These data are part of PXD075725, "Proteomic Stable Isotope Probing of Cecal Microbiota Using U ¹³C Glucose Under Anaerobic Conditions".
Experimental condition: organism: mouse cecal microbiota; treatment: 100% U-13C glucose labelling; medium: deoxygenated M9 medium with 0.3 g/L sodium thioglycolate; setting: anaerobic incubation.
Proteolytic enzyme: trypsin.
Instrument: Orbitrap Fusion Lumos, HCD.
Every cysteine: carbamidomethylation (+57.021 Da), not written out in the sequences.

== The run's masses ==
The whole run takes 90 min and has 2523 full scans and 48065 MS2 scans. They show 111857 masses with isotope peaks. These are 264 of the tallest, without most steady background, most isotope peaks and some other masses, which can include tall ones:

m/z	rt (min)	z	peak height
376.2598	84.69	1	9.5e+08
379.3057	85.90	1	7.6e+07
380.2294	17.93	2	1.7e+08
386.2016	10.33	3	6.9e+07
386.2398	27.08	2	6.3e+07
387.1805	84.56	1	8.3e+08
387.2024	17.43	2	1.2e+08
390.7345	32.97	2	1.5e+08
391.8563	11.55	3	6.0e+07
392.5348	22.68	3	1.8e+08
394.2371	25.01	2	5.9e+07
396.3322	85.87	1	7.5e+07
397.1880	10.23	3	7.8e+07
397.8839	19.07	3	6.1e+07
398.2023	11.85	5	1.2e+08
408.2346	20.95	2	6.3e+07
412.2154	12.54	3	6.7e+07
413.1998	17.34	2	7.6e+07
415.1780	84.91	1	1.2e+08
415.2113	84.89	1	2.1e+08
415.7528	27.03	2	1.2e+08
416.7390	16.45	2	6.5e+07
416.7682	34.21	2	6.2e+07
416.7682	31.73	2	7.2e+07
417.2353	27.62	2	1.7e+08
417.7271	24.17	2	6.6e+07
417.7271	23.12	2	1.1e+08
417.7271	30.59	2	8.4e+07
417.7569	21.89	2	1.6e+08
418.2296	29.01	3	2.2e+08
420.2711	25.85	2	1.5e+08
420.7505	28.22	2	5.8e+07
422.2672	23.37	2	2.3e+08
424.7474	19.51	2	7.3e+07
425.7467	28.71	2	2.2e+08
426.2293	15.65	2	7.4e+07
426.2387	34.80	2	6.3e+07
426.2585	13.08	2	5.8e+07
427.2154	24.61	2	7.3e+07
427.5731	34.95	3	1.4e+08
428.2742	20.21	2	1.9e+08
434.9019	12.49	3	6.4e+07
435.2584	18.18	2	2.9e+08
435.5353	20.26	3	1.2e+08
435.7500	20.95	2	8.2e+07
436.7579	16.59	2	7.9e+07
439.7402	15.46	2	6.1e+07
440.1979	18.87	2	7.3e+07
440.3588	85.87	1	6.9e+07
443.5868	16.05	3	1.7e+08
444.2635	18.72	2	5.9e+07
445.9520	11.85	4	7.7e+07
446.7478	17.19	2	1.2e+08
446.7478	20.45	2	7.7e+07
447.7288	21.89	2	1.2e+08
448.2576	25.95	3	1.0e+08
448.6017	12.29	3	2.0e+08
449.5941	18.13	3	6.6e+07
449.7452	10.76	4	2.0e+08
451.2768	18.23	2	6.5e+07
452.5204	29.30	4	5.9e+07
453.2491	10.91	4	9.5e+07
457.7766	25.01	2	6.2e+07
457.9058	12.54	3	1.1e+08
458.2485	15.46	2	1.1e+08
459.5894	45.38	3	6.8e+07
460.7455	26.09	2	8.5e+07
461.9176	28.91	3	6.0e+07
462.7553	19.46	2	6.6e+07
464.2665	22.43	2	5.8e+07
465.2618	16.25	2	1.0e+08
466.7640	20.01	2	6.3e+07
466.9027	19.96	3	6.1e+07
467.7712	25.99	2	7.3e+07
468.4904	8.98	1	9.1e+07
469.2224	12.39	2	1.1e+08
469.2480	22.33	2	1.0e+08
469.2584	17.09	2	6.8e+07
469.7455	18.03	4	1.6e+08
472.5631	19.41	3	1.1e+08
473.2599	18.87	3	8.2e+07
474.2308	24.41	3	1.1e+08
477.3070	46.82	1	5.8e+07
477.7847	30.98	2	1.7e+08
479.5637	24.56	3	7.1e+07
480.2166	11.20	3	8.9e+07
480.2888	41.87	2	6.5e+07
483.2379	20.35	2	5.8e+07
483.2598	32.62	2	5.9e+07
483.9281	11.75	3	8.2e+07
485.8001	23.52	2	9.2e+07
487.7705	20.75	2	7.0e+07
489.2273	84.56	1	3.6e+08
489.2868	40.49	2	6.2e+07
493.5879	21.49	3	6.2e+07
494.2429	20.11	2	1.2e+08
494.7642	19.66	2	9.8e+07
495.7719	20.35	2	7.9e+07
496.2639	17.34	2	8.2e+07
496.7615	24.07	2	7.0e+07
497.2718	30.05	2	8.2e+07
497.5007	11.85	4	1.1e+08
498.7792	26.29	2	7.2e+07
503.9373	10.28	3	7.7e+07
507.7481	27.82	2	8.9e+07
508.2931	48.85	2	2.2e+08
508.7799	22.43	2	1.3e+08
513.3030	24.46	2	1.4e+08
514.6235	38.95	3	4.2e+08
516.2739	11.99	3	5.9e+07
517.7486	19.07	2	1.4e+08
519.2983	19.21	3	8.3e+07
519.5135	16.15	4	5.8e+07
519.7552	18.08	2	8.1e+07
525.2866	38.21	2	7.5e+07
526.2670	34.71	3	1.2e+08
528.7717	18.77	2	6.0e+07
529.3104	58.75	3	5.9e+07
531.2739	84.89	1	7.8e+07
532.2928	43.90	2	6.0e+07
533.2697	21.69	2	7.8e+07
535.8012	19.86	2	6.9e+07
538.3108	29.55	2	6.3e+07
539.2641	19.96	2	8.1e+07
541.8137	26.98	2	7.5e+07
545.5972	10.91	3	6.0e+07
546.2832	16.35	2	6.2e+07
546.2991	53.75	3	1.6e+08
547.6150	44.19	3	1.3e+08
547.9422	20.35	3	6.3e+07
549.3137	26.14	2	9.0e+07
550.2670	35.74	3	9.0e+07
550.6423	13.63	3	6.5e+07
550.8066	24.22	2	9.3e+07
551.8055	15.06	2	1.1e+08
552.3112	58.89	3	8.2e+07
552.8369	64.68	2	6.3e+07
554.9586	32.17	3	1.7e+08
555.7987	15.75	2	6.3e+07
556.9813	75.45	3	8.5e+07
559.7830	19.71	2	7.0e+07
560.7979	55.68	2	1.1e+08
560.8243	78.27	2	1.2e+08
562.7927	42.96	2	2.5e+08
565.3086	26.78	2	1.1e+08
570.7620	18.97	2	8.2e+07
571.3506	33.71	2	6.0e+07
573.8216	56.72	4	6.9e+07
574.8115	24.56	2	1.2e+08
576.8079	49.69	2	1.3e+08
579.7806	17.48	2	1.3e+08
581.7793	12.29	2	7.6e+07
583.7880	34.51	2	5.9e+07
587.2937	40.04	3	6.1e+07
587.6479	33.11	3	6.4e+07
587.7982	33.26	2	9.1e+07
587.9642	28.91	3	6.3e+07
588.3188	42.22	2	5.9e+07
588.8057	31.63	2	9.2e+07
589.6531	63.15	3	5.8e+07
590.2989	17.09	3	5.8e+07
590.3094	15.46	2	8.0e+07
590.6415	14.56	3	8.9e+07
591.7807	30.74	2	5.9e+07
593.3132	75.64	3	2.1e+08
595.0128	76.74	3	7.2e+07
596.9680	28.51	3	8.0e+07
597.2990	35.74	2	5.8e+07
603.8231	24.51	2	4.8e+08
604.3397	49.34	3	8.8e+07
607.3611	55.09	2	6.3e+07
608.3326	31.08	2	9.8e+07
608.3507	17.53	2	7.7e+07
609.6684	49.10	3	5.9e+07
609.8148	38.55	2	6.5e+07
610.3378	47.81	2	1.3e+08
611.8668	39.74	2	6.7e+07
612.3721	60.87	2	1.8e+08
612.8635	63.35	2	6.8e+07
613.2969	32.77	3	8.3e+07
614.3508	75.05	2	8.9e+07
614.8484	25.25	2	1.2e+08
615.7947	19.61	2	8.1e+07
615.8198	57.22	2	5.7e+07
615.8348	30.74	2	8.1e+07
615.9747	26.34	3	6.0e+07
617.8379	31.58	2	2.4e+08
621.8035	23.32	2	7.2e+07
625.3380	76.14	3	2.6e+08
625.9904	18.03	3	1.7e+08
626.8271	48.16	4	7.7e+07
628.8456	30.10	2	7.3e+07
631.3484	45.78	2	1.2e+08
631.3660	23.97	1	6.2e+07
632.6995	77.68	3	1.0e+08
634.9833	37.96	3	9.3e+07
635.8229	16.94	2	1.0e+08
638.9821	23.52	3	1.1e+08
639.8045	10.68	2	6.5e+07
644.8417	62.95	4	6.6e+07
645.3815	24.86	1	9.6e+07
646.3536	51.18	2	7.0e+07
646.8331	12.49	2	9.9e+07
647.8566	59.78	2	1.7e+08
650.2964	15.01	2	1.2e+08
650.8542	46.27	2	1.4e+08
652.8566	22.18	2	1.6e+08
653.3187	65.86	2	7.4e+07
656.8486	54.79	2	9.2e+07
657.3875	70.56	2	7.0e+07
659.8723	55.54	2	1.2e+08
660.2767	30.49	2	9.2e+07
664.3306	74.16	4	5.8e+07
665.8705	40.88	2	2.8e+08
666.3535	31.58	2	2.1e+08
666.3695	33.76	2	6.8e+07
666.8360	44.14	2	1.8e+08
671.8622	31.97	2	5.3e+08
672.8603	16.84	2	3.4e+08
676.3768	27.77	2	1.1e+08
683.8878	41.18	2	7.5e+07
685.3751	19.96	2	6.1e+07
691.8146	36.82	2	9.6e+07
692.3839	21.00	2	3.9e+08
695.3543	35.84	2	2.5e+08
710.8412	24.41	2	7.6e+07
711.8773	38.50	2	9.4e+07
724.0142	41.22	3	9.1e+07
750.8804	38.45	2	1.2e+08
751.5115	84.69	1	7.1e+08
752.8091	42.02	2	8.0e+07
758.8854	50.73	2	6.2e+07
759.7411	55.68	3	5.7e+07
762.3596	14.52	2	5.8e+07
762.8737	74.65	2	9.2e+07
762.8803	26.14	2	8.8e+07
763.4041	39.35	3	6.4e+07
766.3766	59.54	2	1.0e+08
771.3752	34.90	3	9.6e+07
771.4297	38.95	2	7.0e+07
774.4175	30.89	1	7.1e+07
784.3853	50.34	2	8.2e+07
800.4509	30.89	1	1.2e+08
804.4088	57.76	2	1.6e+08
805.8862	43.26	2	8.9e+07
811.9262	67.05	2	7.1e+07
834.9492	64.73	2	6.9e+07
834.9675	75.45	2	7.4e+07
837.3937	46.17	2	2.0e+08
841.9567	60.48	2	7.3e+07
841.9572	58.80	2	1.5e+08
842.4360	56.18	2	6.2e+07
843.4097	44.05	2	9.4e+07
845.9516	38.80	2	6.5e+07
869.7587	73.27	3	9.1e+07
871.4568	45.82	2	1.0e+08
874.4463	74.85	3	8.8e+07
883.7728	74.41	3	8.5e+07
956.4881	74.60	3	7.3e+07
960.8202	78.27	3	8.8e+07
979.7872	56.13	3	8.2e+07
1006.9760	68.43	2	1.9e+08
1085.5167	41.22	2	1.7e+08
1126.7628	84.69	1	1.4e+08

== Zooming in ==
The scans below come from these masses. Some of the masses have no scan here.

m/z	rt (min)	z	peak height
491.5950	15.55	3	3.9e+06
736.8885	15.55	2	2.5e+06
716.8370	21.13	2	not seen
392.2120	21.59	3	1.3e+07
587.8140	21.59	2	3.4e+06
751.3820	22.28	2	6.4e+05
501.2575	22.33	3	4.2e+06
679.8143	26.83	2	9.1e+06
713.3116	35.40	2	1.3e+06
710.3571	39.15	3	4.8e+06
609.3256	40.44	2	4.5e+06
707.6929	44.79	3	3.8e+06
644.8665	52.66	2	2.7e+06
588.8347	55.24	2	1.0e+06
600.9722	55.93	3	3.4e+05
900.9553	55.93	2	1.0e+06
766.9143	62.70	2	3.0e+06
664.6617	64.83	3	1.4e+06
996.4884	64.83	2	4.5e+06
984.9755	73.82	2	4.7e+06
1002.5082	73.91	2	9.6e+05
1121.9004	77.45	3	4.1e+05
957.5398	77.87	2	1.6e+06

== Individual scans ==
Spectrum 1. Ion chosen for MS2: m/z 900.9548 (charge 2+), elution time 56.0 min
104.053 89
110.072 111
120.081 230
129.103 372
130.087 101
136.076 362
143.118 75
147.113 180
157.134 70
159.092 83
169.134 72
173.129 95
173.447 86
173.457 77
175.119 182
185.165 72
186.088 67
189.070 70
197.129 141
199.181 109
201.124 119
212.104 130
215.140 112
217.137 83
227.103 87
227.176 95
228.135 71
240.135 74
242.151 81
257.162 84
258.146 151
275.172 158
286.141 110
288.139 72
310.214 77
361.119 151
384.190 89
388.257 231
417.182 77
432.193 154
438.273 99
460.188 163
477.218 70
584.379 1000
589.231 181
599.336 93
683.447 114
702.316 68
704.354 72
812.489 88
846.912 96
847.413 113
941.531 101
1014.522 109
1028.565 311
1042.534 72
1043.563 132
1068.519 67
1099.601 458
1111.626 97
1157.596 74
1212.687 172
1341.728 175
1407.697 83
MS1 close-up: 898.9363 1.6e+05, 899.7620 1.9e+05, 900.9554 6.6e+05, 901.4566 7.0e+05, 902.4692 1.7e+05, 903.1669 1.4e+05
Peak annotations: 147.113 y1 +K; 275.172 y2 +Q; 388.257 y3 +I; 584.379 y5 +PV; 683.447 y6 +V; 812.489 y7 +E; 941.531 y8 +E; 1028.565 y9 +S; 1099.601 y10 +A; 1212.687 y11 +I; 1341.728 y12 +E; 361.119 b4; 460.188 b5 +V; 589.231 b6 +E; 702.316 b7 +I; 129.103 y1-H2O; 130.087 y1-NH3; 257.162 y2-H2O; 258.146 y2-NH3; 432.193 a5; 169.134 internal VP-CO; 189.070 internal MG; 197.129 internal VP; 242.151 internal IQ; 286.141 internal GVE; 288.139 internal MGV; 310.214 internal PVI; 417.182 internal MGVE; 438.273 internal PVIQ; 104.053 immonium M
Candidate sequences:
* GDMGVEIASEEVPVIQK, probability 0.99

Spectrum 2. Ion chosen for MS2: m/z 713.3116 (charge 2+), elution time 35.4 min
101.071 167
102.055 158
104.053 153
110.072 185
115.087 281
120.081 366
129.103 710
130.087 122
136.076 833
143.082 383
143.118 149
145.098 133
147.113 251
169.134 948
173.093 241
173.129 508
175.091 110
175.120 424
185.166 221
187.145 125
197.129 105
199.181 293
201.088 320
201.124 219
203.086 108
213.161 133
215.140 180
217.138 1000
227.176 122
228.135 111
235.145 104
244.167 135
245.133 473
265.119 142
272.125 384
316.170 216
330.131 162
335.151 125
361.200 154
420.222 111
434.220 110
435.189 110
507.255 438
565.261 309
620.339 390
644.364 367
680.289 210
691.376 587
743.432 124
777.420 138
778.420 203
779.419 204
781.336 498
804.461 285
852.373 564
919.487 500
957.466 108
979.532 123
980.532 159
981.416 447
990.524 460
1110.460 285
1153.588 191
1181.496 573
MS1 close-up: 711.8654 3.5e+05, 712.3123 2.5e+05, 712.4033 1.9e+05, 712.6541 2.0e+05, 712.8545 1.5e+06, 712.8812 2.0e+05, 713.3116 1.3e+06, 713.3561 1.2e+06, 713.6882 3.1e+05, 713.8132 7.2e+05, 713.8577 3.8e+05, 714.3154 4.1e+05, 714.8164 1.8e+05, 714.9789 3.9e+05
Peak annotations: 175.120 y1 +R; 335.151 y2 +C; 434.220 y3 +V; 565.261 y4 +M; 680.289 y5 +D; 781.336 y6 +T; 852.373 y7 +A; 981.416 y8 +E; 1110.460 y9 +E; 1181.496 y10 +A; 245.133 b2 +LM; 316.170 b3 +A; 217.138 a2; 330.131 internal AEE; 102.055 immonium E; 104.053 immonium M
Candidate sequences:
* LMAEEATDMVCR, probability 0.99

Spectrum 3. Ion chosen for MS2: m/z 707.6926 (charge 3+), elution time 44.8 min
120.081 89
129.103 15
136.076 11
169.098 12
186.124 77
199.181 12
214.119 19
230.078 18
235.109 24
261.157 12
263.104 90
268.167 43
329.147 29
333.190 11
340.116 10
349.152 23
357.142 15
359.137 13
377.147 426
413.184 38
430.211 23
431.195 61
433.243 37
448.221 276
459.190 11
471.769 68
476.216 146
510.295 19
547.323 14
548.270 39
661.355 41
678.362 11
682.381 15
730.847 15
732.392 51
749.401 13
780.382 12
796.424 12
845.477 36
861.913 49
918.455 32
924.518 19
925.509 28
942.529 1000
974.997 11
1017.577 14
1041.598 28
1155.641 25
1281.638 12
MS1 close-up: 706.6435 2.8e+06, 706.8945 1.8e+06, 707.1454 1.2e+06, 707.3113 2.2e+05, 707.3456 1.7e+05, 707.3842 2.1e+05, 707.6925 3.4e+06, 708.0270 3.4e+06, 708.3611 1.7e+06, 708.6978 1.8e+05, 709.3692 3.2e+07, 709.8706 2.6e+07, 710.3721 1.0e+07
Peak annotations: 333.190 y3 +GTR; 547.323 y5 +TL; 678.362 y6 +M; 749.401 y7 +A; 730.847 y13++; 780.382 y14++ +V; 861.913 y15++ +Y; 918.455 y16++ +I; 974.997 y17++ +I; 268.167 b3-H2O; 136.076 immonium Y
Candidate sequences:
* ATIIYVTHDQTEAMTLGTR, probability 0.90

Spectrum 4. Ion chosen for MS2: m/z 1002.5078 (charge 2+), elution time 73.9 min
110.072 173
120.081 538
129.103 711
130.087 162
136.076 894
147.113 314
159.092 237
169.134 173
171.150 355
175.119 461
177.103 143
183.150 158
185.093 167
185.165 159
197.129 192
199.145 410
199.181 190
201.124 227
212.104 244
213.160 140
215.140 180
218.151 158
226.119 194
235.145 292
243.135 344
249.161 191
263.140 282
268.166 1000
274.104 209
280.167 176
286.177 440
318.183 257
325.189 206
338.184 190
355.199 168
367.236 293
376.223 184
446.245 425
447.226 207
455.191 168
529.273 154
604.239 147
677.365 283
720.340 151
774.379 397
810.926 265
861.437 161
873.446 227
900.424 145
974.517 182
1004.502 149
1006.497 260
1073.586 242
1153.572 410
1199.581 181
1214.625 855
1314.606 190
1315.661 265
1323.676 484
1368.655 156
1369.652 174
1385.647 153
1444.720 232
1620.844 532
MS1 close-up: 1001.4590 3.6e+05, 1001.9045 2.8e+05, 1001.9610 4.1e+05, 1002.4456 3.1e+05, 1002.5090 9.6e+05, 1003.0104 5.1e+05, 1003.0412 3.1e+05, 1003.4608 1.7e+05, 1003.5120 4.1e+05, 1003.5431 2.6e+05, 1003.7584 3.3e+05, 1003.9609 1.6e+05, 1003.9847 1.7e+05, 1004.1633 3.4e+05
Peak annotations: 175.119 y1 +R; 529.273 y5; 774.379 y8 +GST; 873.446 y9 +V; 1214.625 y12 +PML; 1315.661 y13 +T; 1444.720 y14 +E; 318.183 b3 +GFL; 447.226 b4 +E; 177.103 a2; 120.081 immonium F
Candidate sequences:
* GFLEIETPMLVGSTPEGAR, probability 0.99

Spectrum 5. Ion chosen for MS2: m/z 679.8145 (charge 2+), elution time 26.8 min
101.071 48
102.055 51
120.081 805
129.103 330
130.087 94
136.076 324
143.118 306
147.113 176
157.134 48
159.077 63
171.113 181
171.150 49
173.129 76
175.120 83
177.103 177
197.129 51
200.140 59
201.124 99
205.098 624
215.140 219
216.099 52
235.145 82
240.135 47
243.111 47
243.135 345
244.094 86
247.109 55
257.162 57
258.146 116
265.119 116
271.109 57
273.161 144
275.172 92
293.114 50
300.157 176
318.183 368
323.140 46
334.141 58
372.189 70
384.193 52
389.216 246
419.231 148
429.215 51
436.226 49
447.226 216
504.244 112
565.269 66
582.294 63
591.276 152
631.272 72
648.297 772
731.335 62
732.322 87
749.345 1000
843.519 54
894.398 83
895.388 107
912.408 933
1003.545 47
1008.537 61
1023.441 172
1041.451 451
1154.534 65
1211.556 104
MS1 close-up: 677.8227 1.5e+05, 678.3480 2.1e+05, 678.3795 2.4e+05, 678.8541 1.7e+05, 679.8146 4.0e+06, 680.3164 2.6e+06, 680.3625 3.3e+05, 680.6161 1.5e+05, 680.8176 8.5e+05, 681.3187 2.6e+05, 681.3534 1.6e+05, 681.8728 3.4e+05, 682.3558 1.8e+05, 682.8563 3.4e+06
Peak annotations: 147.113 y1 +K; 275.172 y2 +Q; 389.216 y3 +N; 504.244 y4 +D; 591.276 y5 +S; 648.297 y6 +G; 749.345 y7 +T; 912.408 y8 +Y; 1041.451 y9 +E; 1154.534 y10 +L; 1211.556 y11 +G; 205.098 b2 +FG; 318.183 b3 +L; 447.226 b4 +E; 129.103 y1-H2O; 130.087 y1-NH3; 257.162 y2-H2O; 258.146 y2-NH3; 372.189 y3-NH3; 631.272 y6-NH3; 731.335 y7-H2O; 732.322 y7-NH3; 894.398 y8-H2O; 895.388 y8-NH3; 1023.441 y9-H2O; 429.215 b4-H2O; 177.103 a2; 419.231 a4; 143.118 internal GL-CO; 159.077 internal TG; 171.113 internal GL; 215.140 internal LE-CO; 243.111 internal NQ; 243.135 internal LE; 247.109 internal YT-H2O; 265.119 internal YT; 293.114 internal EY; 300.157 internal GLE; 101.071 immonium Q; 102.055 immonium E; 120.081 immonium F; 136.076 immonium Y
Candidate sequences:
* FGLEYTGSDNQK, probability 0.99

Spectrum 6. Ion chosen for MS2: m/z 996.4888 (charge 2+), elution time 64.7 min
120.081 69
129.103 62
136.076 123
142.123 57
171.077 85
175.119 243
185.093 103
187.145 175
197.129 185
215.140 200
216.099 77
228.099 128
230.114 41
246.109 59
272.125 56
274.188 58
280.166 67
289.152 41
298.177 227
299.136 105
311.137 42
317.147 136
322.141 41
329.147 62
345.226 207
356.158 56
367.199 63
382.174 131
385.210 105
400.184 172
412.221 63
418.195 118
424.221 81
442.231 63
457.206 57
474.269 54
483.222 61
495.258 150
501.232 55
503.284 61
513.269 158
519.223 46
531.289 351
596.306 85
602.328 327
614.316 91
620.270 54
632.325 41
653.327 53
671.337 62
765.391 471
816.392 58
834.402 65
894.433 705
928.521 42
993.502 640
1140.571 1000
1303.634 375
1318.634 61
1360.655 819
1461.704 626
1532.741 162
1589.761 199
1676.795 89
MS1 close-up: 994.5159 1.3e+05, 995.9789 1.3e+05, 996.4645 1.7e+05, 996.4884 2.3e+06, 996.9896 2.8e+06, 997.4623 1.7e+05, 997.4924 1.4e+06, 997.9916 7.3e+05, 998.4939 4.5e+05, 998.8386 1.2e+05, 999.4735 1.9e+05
Peak annotations: 175.119 y1 +R; 274.188 y2 +V; 345.226 y3 +A; 474.269 y4 +E; 531.289 y5 +G; 602.328 y6 +A; 765.391 y7 +Y; 894.433 y8 +E; 993.502 y9 +V; 1140.571 y10 +F; 1303.634 y11 +Y; 1360.655 y12 +G; 1532.741 y14 +AT; 1589.761 y15 +G; 1676.795 y16 +S; 215.140 b2 +LT; 632.325 b7; 1461.704 b14; 197.129 b2-H2O; 298.177 b3-H2O; 385.210 b4-H2O; 442.231 b5-H2O; 513.269 b6-H2O; 614.316 b7-H2O; 671.337 b8-H2O; 834.402 b9-H2O; 187.145 a2; 216.099 internal SGA; 228.099 internal TSG-H2O; 230.114 internal GAT; 246.109 internal TSG; 311.137 internal YF; 317.147 internal TSGA; 322.141 internal TGY; 329.147 internal AGEA; 120.081 immonium F; 136.076 immonium Y
Candidate sequences:
* LTTSGATGYFVEYAGEAVR, probability 0.99

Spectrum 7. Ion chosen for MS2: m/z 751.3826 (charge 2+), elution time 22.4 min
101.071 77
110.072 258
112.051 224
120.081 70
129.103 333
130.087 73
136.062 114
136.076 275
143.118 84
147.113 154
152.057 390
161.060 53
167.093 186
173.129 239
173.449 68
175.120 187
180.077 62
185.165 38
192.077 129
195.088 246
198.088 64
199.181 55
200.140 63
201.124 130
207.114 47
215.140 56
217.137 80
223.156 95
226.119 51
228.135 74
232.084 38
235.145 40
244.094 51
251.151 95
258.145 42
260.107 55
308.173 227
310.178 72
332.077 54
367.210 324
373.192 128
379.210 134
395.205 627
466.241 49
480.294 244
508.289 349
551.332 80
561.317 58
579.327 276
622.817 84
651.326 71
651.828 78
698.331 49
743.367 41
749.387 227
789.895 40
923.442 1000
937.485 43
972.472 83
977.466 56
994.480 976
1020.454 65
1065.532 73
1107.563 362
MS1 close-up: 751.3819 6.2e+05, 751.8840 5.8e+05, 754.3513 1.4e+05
Peak annotations: 175.120 y1 +R; 698.331 y5; 923.442 y7 +PQ; 994.480 y8 +A; 1107.563 y9 +I; 622.817 y10++ +H; 651.326 y11++ +G; 201.124 b2 +SI; 258.145 b3 +G; 395.205 b4 +H; 508.289 b5 +I; 579.327 b6 +A; 561.317 b6-H2O; 173.129 a2; 367.210 a4; 480.294 a5; 551.332 a6; 167.093 internal GH-CO; 195.088 internal GH; 223.156 internal HI-CO; 226.119 internal PQ; 251.151 internal HI; 260.107 internal MQ; 308.173 internal IGH; 379.210 internal GHIA; 101.071 immonium Q; 110.072 immonium H; 136.076 immonium Y; 651.828 y11++ isotope
Candidate sequences:
* SIGHIAPQYTMQR, probability 0.99

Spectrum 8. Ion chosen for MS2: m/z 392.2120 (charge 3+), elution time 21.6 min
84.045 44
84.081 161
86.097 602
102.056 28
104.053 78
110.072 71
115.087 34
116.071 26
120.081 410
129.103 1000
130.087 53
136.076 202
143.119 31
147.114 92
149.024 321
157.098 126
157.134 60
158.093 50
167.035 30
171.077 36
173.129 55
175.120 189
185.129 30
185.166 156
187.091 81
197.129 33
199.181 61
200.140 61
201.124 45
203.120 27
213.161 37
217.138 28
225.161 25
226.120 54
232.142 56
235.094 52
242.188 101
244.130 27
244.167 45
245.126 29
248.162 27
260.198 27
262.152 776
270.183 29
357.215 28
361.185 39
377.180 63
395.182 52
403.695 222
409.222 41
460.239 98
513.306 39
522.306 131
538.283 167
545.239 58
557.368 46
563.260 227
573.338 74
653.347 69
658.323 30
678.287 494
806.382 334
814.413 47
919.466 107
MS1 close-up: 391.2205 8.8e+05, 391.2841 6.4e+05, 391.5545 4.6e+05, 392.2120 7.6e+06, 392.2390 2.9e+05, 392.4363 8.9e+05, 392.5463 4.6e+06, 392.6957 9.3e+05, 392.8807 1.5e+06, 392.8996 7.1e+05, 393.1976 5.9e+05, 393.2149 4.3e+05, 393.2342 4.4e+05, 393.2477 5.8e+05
Peak annotations: 175.120 y1 +R; 262.152 y2 +S; 377.180 y3 +D; 563.260 y4 +W; 678.287 y5 +D; 806.382 y6 +K; 403.695 y6++; 919.466 y7 +I; 460.239 y7++; 538.283 y9++ +GV; 157.098 b2 +VG; 158.093 y1-NH3; 245.126 y2-NH3; 395.182 y6-NH3++; 129.103 a2; 185.166 internal VI-CO; 213.161 internal VI; 242.188 internal IK; 244.130 internal KD; 270.183 internal GVI; 357.215 internal IKD; 545.239 internal KDWD; 84.081 immonium K-NH3; 86.097 immonium L/I
Candidate sequences:
* VGVIKDWDSR, probability 0.99

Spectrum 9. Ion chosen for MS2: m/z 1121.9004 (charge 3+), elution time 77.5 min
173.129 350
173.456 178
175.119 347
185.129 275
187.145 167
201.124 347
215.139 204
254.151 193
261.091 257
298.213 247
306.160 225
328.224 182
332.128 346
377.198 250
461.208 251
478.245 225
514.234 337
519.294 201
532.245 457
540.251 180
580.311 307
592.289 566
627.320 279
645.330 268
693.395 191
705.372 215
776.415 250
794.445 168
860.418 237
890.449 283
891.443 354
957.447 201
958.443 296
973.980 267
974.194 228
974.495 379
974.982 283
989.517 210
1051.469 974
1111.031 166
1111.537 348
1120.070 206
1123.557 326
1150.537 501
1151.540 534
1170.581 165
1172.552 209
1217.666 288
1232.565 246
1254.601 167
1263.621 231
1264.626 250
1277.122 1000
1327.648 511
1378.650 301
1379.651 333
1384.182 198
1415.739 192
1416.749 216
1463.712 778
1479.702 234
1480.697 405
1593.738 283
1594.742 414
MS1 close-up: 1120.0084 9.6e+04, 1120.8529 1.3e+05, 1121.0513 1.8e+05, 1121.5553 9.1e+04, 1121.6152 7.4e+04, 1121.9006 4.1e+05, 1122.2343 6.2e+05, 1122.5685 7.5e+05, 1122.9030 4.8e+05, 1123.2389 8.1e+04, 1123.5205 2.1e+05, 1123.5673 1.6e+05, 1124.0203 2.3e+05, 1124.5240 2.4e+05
Peak annotations: 173.129 y3++ +VVK; 1277.122 y22++; 1327.648 y23++ +T; 1384.182 y24++ +L; 185.129 b2 +LA; 298.213 b3 +L; 328.224 y3-NH3; 580.311 b6-NH3; 693.395 b7-NH3; 794.445 b8-NH3
Candidate sequences:
* LALANNLTPIFCVGEVLEERENGSYNDVVK, probability 0.60

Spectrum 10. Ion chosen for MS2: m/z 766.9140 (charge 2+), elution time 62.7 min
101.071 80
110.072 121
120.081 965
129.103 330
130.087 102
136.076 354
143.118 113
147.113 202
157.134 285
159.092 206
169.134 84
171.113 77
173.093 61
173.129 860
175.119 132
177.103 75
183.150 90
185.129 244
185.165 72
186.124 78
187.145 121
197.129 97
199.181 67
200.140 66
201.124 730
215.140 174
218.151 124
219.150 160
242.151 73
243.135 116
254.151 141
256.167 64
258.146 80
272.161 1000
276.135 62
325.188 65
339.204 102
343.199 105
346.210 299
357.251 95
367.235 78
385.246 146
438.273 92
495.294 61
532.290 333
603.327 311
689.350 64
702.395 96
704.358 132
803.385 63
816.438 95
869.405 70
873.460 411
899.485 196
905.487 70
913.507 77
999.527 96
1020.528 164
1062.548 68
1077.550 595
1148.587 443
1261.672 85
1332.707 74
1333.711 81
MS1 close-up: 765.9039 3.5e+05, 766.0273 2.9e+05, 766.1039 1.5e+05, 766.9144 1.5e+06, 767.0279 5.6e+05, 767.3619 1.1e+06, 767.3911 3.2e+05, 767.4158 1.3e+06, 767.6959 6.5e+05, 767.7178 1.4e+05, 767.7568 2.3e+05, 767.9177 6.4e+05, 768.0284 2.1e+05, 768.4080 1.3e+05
Peak annotations: 147.113 y1 +K; 218.151 y2 +A; 346.210 y4 +GA; 532.290 y5 +W; 603.327 y6 +A; 702.395 y7 +V; 816.438 y8 +N; 873.460 y9 +G; 1020.528 y10 +F; 1077.550 y11 +G; 1148.587 y12 +A; 1261.672 y13 +L; 1332.707 y14 +A; 201.124 b2 +TV; 272.161 b3 +A; 385.246 b4 +L; 129.103 y1-H2O; 130.087 y1-NH3; 200.140 y2-H2O; 254.151 b3-H2O; 367.235 b4-H2O; 438.273 b5-H2O; 495.294 b6-H2O; 173.129 a2; 357.251 a4; 143.118 internal VA-CO; 157.134 internal AL-CO; 171.113 internal VA; 185.129 internal AL; 242.151 internal LAG; 256.167 internal ALA; 276.135 internal AGF; 120.081 immonium F; 159.092 immonium W; 1333.711 y14 isotope
Candidate sequences:
* TVALAGFGNVAWGAAK, probability 0.99

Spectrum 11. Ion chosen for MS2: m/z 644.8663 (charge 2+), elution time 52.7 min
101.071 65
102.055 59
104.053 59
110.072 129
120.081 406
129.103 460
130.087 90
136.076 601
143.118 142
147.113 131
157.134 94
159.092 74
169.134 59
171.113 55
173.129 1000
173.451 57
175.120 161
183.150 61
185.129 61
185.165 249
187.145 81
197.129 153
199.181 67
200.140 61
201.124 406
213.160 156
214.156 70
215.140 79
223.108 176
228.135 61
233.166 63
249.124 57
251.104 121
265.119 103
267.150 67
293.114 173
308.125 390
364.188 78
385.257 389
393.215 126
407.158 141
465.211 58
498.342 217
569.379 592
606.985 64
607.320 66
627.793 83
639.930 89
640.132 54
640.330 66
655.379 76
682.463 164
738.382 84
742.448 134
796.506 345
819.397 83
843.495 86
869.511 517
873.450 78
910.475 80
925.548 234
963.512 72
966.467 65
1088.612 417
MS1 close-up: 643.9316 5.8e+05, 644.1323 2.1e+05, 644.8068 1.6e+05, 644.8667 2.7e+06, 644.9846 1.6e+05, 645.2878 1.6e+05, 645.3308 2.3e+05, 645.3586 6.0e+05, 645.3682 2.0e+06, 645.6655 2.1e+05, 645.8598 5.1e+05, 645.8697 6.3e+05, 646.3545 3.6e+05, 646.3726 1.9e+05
Peak annotations: 175.120 y1 +R; 385.257 y3 +PL; 498.342 y4 +L; 569.379 y5 +A; 682.463 y6 +I; 796.506 y7 +N; 925.548 y8 +E; 1088.612 y9 +Y; 201.124 b2 +TV; 364.188 b3 +Y; 173.129 a2; 157.134 internal IA-CO; 185.129 internal IA; 200.140 internal NI-CO; 228.135 internal NI; 265.119 internal YE-CO; 293.114 internal YE; 407.158 internal YEN; 102.055 immonium E; 136.076 immonium Y
Candidate sequences:
* TVYENIALPLR, probability 0.99

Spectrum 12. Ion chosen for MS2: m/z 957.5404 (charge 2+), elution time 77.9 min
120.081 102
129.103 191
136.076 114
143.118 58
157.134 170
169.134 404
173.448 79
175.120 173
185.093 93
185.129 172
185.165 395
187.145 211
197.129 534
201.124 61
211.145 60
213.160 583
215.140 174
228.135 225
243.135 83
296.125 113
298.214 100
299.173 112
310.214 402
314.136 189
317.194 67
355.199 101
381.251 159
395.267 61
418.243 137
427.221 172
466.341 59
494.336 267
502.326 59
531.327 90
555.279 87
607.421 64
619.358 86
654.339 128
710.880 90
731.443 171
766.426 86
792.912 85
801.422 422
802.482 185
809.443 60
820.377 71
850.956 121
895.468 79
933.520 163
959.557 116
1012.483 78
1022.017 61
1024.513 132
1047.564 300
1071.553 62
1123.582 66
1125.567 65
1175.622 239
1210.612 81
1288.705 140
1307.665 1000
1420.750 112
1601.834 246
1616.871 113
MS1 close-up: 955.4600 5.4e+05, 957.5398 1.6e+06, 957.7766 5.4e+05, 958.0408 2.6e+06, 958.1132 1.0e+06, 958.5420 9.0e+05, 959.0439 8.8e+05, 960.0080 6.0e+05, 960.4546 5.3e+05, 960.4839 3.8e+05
Peak annotations: 175.120 y1 +R; 619.358 y5; 766.426 y6 +F; 895.468 y7 +E; 1024.513 y8 +E; 1123.582 y9 +V; 1210.612 y10 +S; 1307.665 y11 +P; 654.339 y11++; 1420.750 y12 +L; 710.880 y12++; 1616.871 y14 +PV; 185.129 b2 +AL; 298.214 b3 +I; 395.267 b4 +P; 494.336 b5 +V; 607.421 b6 +L; 157.134 a2; 466.341 a5; 310.214 internal IPV; 120.081 immonium F; 136.076 immonium Y
Candidate sequences:
* ALIPVLPSVEEFPYAIR, probability 0.99

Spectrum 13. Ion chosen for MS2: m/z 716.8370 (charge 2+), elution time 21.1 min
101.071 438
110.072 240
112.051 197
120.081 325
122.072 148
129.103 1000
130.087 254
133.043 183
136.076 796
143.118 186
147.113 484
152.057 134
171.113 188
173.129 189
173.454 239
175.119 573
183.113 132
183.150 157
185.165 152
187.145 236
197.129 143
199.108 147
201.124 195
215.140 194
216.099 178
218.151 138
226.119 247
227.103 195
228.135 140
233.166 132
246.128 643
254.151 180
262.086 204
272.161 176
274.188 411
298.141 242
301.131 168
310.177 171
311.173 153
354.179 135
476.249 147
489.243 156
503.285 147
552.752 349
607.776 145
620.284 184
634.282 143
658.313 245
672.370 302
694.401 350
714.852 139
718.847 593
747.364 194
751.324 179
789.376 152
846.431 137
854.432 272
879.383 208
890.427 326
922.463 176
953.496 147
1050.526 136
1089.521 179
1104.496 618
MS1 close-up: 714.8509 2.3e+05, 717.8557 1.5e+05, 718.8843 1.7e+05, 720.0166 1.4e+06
Peak annotations: 175.119 y1 +R; 489.243 y4 +AQD; 620.284 y5 +M; 751.324 y6 +M; 879.383 y7 +Q; 1104.496 y9 +PQ; 552.752 y9++; 201.124 b2 +LS; 607.776 y10-H2O++; 183.113 b2-H2O; 311.173 b3-H2O; 173.129 a2; 101.071 immonium Q
Candidate sequences:
* LSQPQQMMAQDR, probability 0.99

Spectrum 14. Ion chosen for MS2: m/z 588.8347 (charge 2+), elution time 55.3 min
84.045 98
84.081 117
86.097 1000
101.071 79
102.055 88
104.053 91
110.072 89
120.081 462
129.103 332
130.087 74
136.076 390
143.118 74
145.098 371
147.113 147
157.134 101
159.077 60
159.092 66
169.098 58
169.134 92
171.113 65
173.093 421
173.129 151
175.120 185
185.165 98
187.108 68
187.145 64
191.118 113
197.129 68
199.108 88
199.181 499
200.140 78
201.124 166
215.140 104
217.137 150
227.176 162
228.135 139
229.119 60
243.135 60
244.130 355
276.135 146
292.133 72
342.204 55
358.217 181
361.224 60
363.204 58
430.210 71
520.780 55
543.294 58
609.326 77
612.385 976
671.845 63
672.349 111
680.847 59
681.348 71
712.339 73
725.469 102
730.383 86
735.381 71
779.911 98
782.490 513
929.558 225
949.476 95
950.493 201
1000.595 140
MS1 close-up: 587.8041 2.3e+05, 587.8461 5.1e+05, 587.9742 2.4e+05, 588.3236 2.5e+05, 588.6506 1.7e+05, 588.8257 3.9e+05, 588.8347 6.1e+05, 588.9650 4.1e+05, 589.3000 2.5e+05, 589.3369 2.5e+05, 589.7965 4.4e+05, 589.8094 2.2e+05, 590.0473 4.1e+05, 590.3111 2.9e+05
Peak annotations: 147.113 y1 +K; 609.326 y5; 950.493 y8 +NNI; 227.176 b2 +II; 129.103 y1-H2O; 130.087 y1-NH3; 363.204 y3-H2O; 199.181 a2; 342.204 internal ILD; 84.081 immonium K-NH3; 86.097 immonium L/I; 120.081 immonium F
Candidate sequences:
* IINNILDFSK, probability 0.90

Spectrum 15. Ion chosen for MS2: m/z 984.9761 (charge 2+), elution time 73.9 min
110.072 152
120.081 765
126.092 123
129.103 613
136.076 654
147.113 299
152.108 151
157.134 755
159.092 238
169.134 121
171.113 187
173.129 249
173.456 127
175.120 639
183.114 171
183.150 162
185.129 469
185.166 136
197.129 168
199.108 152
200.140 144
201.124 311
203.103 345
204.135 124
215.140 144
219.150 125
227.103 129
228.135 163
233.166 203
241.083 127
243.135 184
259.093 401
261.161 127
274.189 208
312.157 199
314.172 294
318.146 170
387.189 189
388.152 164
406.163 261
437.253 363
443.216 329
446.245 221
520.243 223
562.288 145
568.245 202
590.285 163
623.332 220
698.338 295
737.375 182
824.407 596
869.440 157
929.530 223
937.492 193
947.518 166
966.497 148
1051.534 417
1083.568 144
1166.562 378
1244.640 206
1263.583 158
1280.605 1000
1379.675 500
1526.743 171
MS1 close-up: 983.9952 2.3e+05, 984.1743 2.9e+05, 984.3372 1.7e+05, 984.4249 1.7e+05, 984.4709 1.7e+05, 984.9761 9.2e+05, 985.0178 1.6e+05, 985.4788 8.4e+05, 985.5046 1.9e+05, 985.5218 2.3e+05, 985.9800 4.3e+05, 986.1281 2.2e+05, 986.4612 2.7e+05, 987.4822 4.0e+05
Peak annotations: 175.120 y1 +R; 274.189 y2 +V; 437.253 y3 +Y; 623.332 y4 +W; 737.375 y5 +N; 824.407 y6 +S; 937.492 y7 +L; 1051.534 y8 +N; 1166.562 y9 +D; 1280.605 y10 +N; 1379.675 y11 +V; 1526.743 y12 +F; 185.129 b2 +AI; 314.172 b3 +E; 443.216 b4 +E; 590.285 b5 +F; 1263.583 y10-NH3; 157.134 a2; 562.288 a5; 173.129 internal LS-CO; 183.114 internal LS-H2O; 200.140 internal NL-CO; 201.124 internal LS; 215.140 internal IE-CO; 228.135 internal NL; 241.083 internal EE-H2O; 243.135 internal IE; 259.093 internal EE; 388.152 internal EEF-H2O; 406.163 internal EEF; 120.081 immonium F; 136.076 immonium Y; 159.092 immonium W
Candidate sequences:
* AIEEFVNDNLSNWYVR, probability 0.99

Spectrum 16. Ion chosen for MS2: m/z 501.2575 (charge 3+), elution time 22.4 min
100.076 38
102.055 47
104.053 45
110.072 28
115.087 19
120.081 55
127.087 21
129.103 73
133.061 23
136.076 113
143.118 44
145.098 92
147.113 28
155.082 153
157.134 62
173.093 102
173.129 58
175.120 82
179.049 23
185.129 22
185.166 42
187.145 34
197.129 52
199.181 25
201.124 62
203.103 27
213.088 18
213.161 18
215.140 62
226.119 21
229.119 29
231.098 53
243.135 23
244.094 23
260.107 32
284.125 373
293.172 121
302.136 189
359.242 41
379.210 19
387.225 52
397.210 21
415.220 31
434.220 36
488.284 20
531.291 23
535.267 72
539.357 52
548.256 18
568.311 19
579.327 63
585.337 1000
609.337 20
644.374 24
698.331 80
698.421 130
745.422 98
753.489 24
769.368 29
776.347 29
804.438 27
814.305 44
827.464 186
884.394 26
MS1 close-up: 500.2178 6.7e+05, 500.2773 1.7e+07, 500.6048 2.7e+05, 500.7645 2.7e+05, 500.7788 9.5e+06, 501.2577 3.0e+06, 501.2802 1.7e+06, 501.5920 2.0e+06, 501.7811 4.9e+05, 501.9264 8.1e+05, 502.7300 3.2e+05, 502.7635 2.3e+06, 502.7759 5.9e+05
The same neutral mass as scan 7, in a different charge state and at about the same time. Recurring here: that scan's b2, b6, y1 and y5.
Peak annotations: 175.120 y1 +R; 434.220 y3 +MQ; 535.267 y4 +T; 698.331 y5 +Y; 201.124 b2 +SI; 579.327 b6; 804.438 b8 +PQ; 173.129 a2; 104.053 immonium M; 110.072 immonium H; 136.076 immonium Y
Candidate sequences:
* SIGHIAPQYTMQR, probability 0.90

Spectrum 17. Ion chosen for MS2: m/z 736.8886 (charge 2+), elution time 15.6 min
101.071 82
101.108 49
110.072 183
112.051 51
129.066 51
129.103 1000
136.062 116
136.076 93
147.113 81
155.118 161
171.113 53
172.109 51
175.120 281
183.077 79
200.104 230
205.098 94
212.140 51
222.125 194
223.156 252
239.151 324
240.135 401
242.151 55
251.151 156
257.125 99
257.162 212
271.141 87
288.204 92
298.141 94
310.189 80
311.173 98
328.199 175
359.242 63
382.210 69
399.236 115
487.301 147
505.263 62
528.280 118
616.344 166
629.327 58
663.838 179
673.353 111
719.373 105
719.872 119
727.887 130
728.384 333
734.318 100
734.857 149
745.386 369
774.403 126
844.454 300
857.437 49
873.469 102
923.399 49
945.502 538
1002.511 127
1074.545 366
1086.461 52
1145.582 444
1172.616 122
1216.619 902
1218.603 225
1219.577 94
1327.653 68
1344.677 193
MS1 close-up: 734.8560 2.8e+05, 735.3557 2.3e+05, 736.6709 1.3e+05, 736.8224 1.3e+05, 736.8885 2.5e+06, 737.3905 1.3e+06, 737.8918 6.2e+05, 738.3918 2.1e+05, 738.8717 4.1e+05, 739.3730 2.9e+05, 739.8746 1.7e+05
Peak annotations: 175.120 y1 +R; 288.204 y2 +L; 359.242 y3 +A; 487.301 y4 +Q; 616.344 y5 +E; 745.386 y6 +E; 844.454 y7 +V; 945.502 y8 +T; 1074.545 y9 +E; 1145.582 y10 +A; 1216.619 y11 +A; 1344.677 y12 +Q; 257.162 b2 +KQ; 328.199 b3 +A; 399.236 b4 +A; 528.280 b5 +E; 629.327 b6 +T; 857.437 b8 +VE; 1327.653 y12-NH3; 663.838 y12-H2O++; 239.151 b2-H2O; 240.135 b2-NH3; 310.189 b3-H2O; 311.173 b3-NH3; 382.210 b4-NH3; 101.108 a1; 727.887 parent-H2O++; 172.109 internal QA-CO; 200.104 internal QA; 271.141 internal QAA; 101.071 immonium Q
Candidate sequences:
* KQAAETVEEQALR, probability 0.99

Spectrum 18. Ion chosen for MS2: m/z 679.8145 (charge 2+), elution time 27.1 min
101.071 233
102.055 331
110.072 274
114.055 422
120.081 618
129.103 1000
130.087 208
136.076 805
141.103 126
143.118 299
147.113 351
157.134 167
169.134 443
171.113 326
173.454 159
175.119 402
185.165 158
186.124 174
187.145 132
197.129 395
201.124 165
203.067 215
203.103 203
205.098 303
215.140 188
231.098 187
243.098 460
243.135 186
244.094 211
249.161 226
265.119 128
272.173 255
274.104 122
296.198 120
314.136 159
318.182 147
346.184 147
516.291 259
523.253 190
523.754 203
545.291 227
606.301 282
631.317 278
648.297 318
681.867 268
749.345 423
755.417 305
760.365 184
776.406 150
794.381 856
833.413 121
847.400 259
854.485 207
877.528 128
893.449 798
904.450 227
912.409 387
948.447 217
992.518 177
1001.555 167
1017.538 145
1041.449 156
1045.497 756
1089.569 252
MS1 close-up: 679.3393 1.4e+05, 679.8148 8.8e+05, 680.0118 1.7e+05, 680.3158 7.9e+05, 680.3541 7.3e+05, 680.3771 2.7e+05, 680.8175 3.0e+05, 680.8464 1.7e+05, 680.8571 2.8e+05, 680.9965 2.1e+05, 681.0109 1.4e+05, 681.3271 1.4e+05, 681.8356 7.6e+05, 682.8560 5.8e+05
Same precursor as scan 5 and at about the same time. The peaks in common include that scan's b2, b3, y1, y6, y7, y8 and y9.
Peak annotations: 147.113 y1 +K; 648.297 y6; 749.345 y7 +T; 912.409 y8 +Y; 1041.449 y9 +E; 205.098 b2 +FG; 318.182 b3 +L; 129.103 y1-H2O; 130.087 y1-NH3; 101.071 immonium Q; 102.055 immonium E; 120.081 immonium F; 136.076 immonium Y
Candidate sequences:
* FGLEYTGSDNQK, probability 0.99

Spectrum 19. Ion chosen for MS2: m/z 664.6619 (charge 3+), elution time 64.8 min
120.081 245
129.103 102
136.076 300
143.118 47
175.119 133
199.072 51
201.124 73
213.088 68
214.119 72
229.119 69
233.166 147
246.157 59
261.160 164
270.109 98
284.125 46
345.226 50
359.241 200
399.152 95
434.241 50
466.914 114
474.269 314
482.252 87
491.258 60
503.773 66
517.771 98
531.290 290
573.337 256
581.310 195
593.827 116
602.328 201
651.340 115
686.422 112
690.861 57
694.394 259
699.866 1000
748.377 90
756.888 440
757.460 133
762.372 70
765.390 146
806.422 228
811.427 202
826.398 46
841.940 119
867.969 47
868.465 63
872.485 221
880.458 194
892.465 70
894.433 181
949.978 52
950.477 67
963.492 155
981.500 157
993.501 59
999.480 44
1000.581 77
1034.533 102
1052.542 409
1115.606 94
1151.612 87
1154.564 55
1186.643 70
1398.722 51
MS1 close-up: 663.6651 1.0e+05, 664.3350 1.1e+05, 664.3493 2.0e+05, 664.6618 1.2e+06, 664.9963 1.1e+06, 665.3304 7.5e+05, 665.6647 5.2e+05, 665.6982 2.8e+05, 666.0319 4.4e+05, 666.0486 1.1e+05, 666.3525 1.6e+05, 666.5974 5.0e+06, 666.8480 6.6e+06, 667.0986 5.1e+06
Same neutral mass as scan 6, at another charge and at about the same time. Shared peaks include that scan's y1, y3, y4, y5, y6, y7, y8 and y9.
Peak annotations: 175.119 y1 +R; 345.226 y3 +AV; 474.269 y4 +E; 531.290 y5 +G; 602.328 y6 +A; 765.390 y7 +Y; 894.433 y8 +E; 993.501 y9 +V; 999.480 b10; 120.081 immonium F; 136.076 immonium Y
Candidate sequences:
* LTTSGATGYFVEYAGEAVR, probability 0.90

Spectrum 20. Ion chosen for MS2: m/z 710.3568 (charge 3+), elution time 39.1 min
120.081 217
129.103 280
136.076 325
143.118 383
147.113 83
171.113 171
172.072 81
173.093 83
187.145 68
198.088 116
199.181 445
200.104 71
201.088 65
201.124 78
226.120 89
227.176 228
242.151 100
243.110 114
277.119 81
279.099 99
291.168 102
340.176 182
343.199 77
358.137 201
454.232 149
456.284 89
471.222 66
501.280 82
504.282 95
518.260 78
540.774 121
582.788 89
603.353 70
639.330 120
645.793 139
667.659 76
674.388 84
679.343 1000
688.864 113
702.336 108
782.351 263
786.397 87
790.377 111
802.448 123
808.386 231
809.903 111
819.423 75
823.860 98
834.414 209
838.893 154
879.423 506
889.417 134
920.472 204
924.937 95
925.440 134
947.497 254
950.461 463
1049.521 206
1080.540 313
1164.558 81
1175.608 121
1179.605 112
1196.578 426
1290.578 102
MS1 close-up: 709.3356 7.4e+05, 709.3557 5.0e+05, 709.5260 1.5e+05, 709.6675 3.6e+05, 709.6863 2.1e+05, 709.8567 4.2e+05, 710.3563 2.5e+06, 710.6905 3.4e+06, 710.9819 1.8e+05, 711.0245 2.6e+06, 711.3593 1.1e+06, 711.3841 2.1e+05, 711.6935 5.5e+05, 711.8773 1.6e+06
Peak annotations: 147.113 y1 +K; 291.168 y3 +SG; 454.232 y4 +Y; 679.343 y6 +PQ; 340.176 y6++; 808.386 y7 +E; 879.423 y8 +A; 950.461 y9 +A; 1049.521 y10 +V; 1164.558 y11 +D; 582.788 y11++; 456.284 b4; 603.353 b5 +F; 674.388 b6 +A; 802.448 b7 +Q; 1080.540 b9 +YD; 540.774 b9++; 1179.605 b10 +V; 129.103 y1-H2O; 790.377 y7-H2O; 947.497 b8-H2O; 143.118 internal VA-CO; 171.113 internal VA; 173.093 internal AE-CO; 200.104 internal AQ; 201.088 internal AE; 226.120 internal PQ; 242.151 internal VAA; 279.099 internal YD; 504.282 internal KEVF; 120.081 immonium F; 136.076 immonium Y
Candidate sequences:
* VKEVFAQYDVAAEPQYSGK, probability 0.99

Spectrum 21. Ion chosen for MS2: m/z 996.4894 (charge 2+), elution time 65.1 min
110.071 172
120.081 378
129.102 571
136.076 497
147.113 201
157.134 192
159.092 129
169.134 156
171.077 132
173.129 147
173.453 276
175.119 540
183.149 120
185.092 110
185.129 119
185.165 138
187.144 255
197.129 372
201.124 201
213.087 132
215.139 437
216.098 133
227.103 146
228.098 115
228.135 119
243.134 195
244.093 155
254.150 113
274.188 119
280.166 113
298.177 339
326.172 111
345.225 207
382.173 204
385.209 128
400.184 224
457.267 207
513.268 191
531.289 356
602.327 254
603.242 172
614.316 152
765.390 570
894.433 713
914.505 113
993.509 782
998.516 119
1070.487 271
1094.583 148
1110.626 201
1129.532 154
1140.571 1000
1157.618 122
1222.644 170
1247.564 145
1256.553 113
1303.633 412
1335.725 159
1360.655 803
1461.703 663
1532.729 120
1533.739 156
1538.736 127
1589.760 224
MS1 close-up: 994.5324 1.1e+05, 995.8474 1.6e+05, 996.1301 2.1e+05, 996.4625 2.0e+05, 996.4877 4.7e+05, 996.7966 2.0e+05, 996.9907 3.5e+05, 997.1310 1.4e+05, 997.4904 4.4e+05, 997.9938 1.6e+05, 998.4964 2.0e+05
Same neutral mass as scan 19, in a different charge state and at about the same time. Shared peaks include scan 19's y1, y3, y5, y6, y7, y8 and y9.
Peak annotations: 175.119 y1 +R; 274.188 y2 +V; 345.225 y3 +A; 531.289 y5 +GE; 602.327 y6 +A; 765.390 y7 +Y; 894.433 y8 +E; 993.509 y9 +V; 1140.571 y10 +F; 1303.633 y11 +Y; 1360.655 y12 +G; 1532.729 y14 +AT; 1589.760 y15 +G; 215.139 b2 +LT; 1461.703 b14; 197.129 b2-H2O; 298.177 b3-H2O; 385.209 b4-H2O; 513.268 b6-H2O; 614.316 b7-H2O; 187.144 a2; 216.098 internal SGA; 120.081 immonium F; 136.076 immonium Y; 1533.739 y14 isotope
Candidate sequences:
* LTTSGATGYFVEYAGEAVR, probability 0.99

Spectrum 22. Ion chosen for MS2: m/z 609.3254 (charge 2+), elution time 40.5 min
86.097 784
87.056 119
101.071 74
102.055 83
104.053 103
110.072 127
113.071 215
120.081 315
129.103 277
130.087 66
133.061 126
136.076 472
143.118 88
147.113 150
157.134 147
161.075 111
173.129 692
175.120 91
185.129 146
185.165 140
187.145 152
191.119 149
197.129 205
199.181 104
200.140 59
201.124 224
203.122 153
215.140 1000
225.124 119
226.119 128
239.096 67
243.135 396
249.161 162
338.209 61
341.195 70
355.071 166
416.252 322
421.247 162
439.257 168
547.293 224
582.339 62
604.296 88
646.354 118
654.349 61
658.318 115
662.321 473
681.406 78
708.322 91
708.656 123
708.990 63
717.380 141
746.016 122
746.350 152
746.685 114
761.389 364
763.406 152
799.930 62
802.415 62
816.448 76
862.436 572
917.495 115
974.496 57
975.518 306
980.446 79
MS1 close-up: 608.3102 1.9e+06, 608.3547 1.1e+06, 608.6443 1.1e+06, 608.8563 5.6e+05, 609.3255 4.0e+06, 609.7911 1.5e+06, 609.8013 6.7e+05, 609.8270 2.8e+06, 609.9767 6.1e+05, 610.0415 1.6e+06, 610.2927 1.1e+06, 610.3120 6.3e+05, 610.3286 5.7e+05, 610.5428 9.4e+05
Peak annotations: 147.113 y1 +K; 416.252 y4 +PTA; 547.293 y5 +M; 662.321 y6 +D; 761.389 y7 +V; 862.436 y8 +T; 975.518 y9 +I; 243.135 b2 +EI; 129.103 y1-H2O; 130.087 y1-NH3; 200.140 y2-H2O; 201.124 y2-NH3; 225.124 b2-H2O; 338.209 b3-H2O; 439.257 b4-H2O; 102.055 a1; 215.140 a2; 86.097 immonium L/I; 104.053 immonium M
Candidate sequences:
* EIITVDMPTAK, probability 0.99
Likely also present: LALTVIAQEEK/2 at m/z 607.85, with 185.129 b2; 604.296 y5; 717.380 y6; 816.448 y7; 917.495 y8

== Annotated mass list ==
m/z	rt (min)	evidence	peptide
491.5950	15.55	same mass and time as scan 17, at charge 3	KQAAETVEEQALR
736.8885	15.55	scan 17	KQAAETVEEQALR
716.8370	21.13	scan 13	LSQPQQMMAQDR
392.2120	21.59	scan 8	VGVIKDWDSR
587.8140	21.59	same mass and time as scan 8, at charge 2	VGVIKDWDSR
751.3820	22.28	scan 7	SIGHIAPQYTMQR
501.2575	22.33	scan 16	SIGHIAPQYTMQR
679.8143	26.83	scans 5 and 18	FGLEYTGSDNQK
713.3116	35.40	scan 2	LMAEEATDMVCR
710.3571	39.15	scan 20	VKEVFAQYDVAAEPQYSGK
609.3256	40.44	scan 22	EIITVDMPTAK
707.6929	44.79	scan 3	ATIIYVTHDQTEAMTLGTR
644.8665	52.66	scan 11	TVYENIALPLR
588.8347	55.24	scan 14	IINNILDFSK
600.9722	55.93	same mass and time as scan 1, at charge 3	GDMGVEIASEEVPVIQK
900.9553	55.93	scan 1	GDMGVEIASEEVPVIQK
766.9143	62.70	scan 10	TVALAGFGNVAWGAAK
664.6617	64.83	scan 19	LTTSGATGYFVEYAGEAVR
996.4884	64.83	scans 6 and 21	LTTSGATGYFVEYAGEAVR
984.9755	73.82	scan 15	AIEEFVNDNLSNWYVR
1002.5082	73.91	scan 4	GFLEIETPMLVGSTPEGAR
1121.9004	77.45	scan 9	LALANNLTPIFCVGEVLEERENGSYNDVVK (uncertain)
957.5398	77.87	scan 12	ALIPVLPSVEEFPYAIR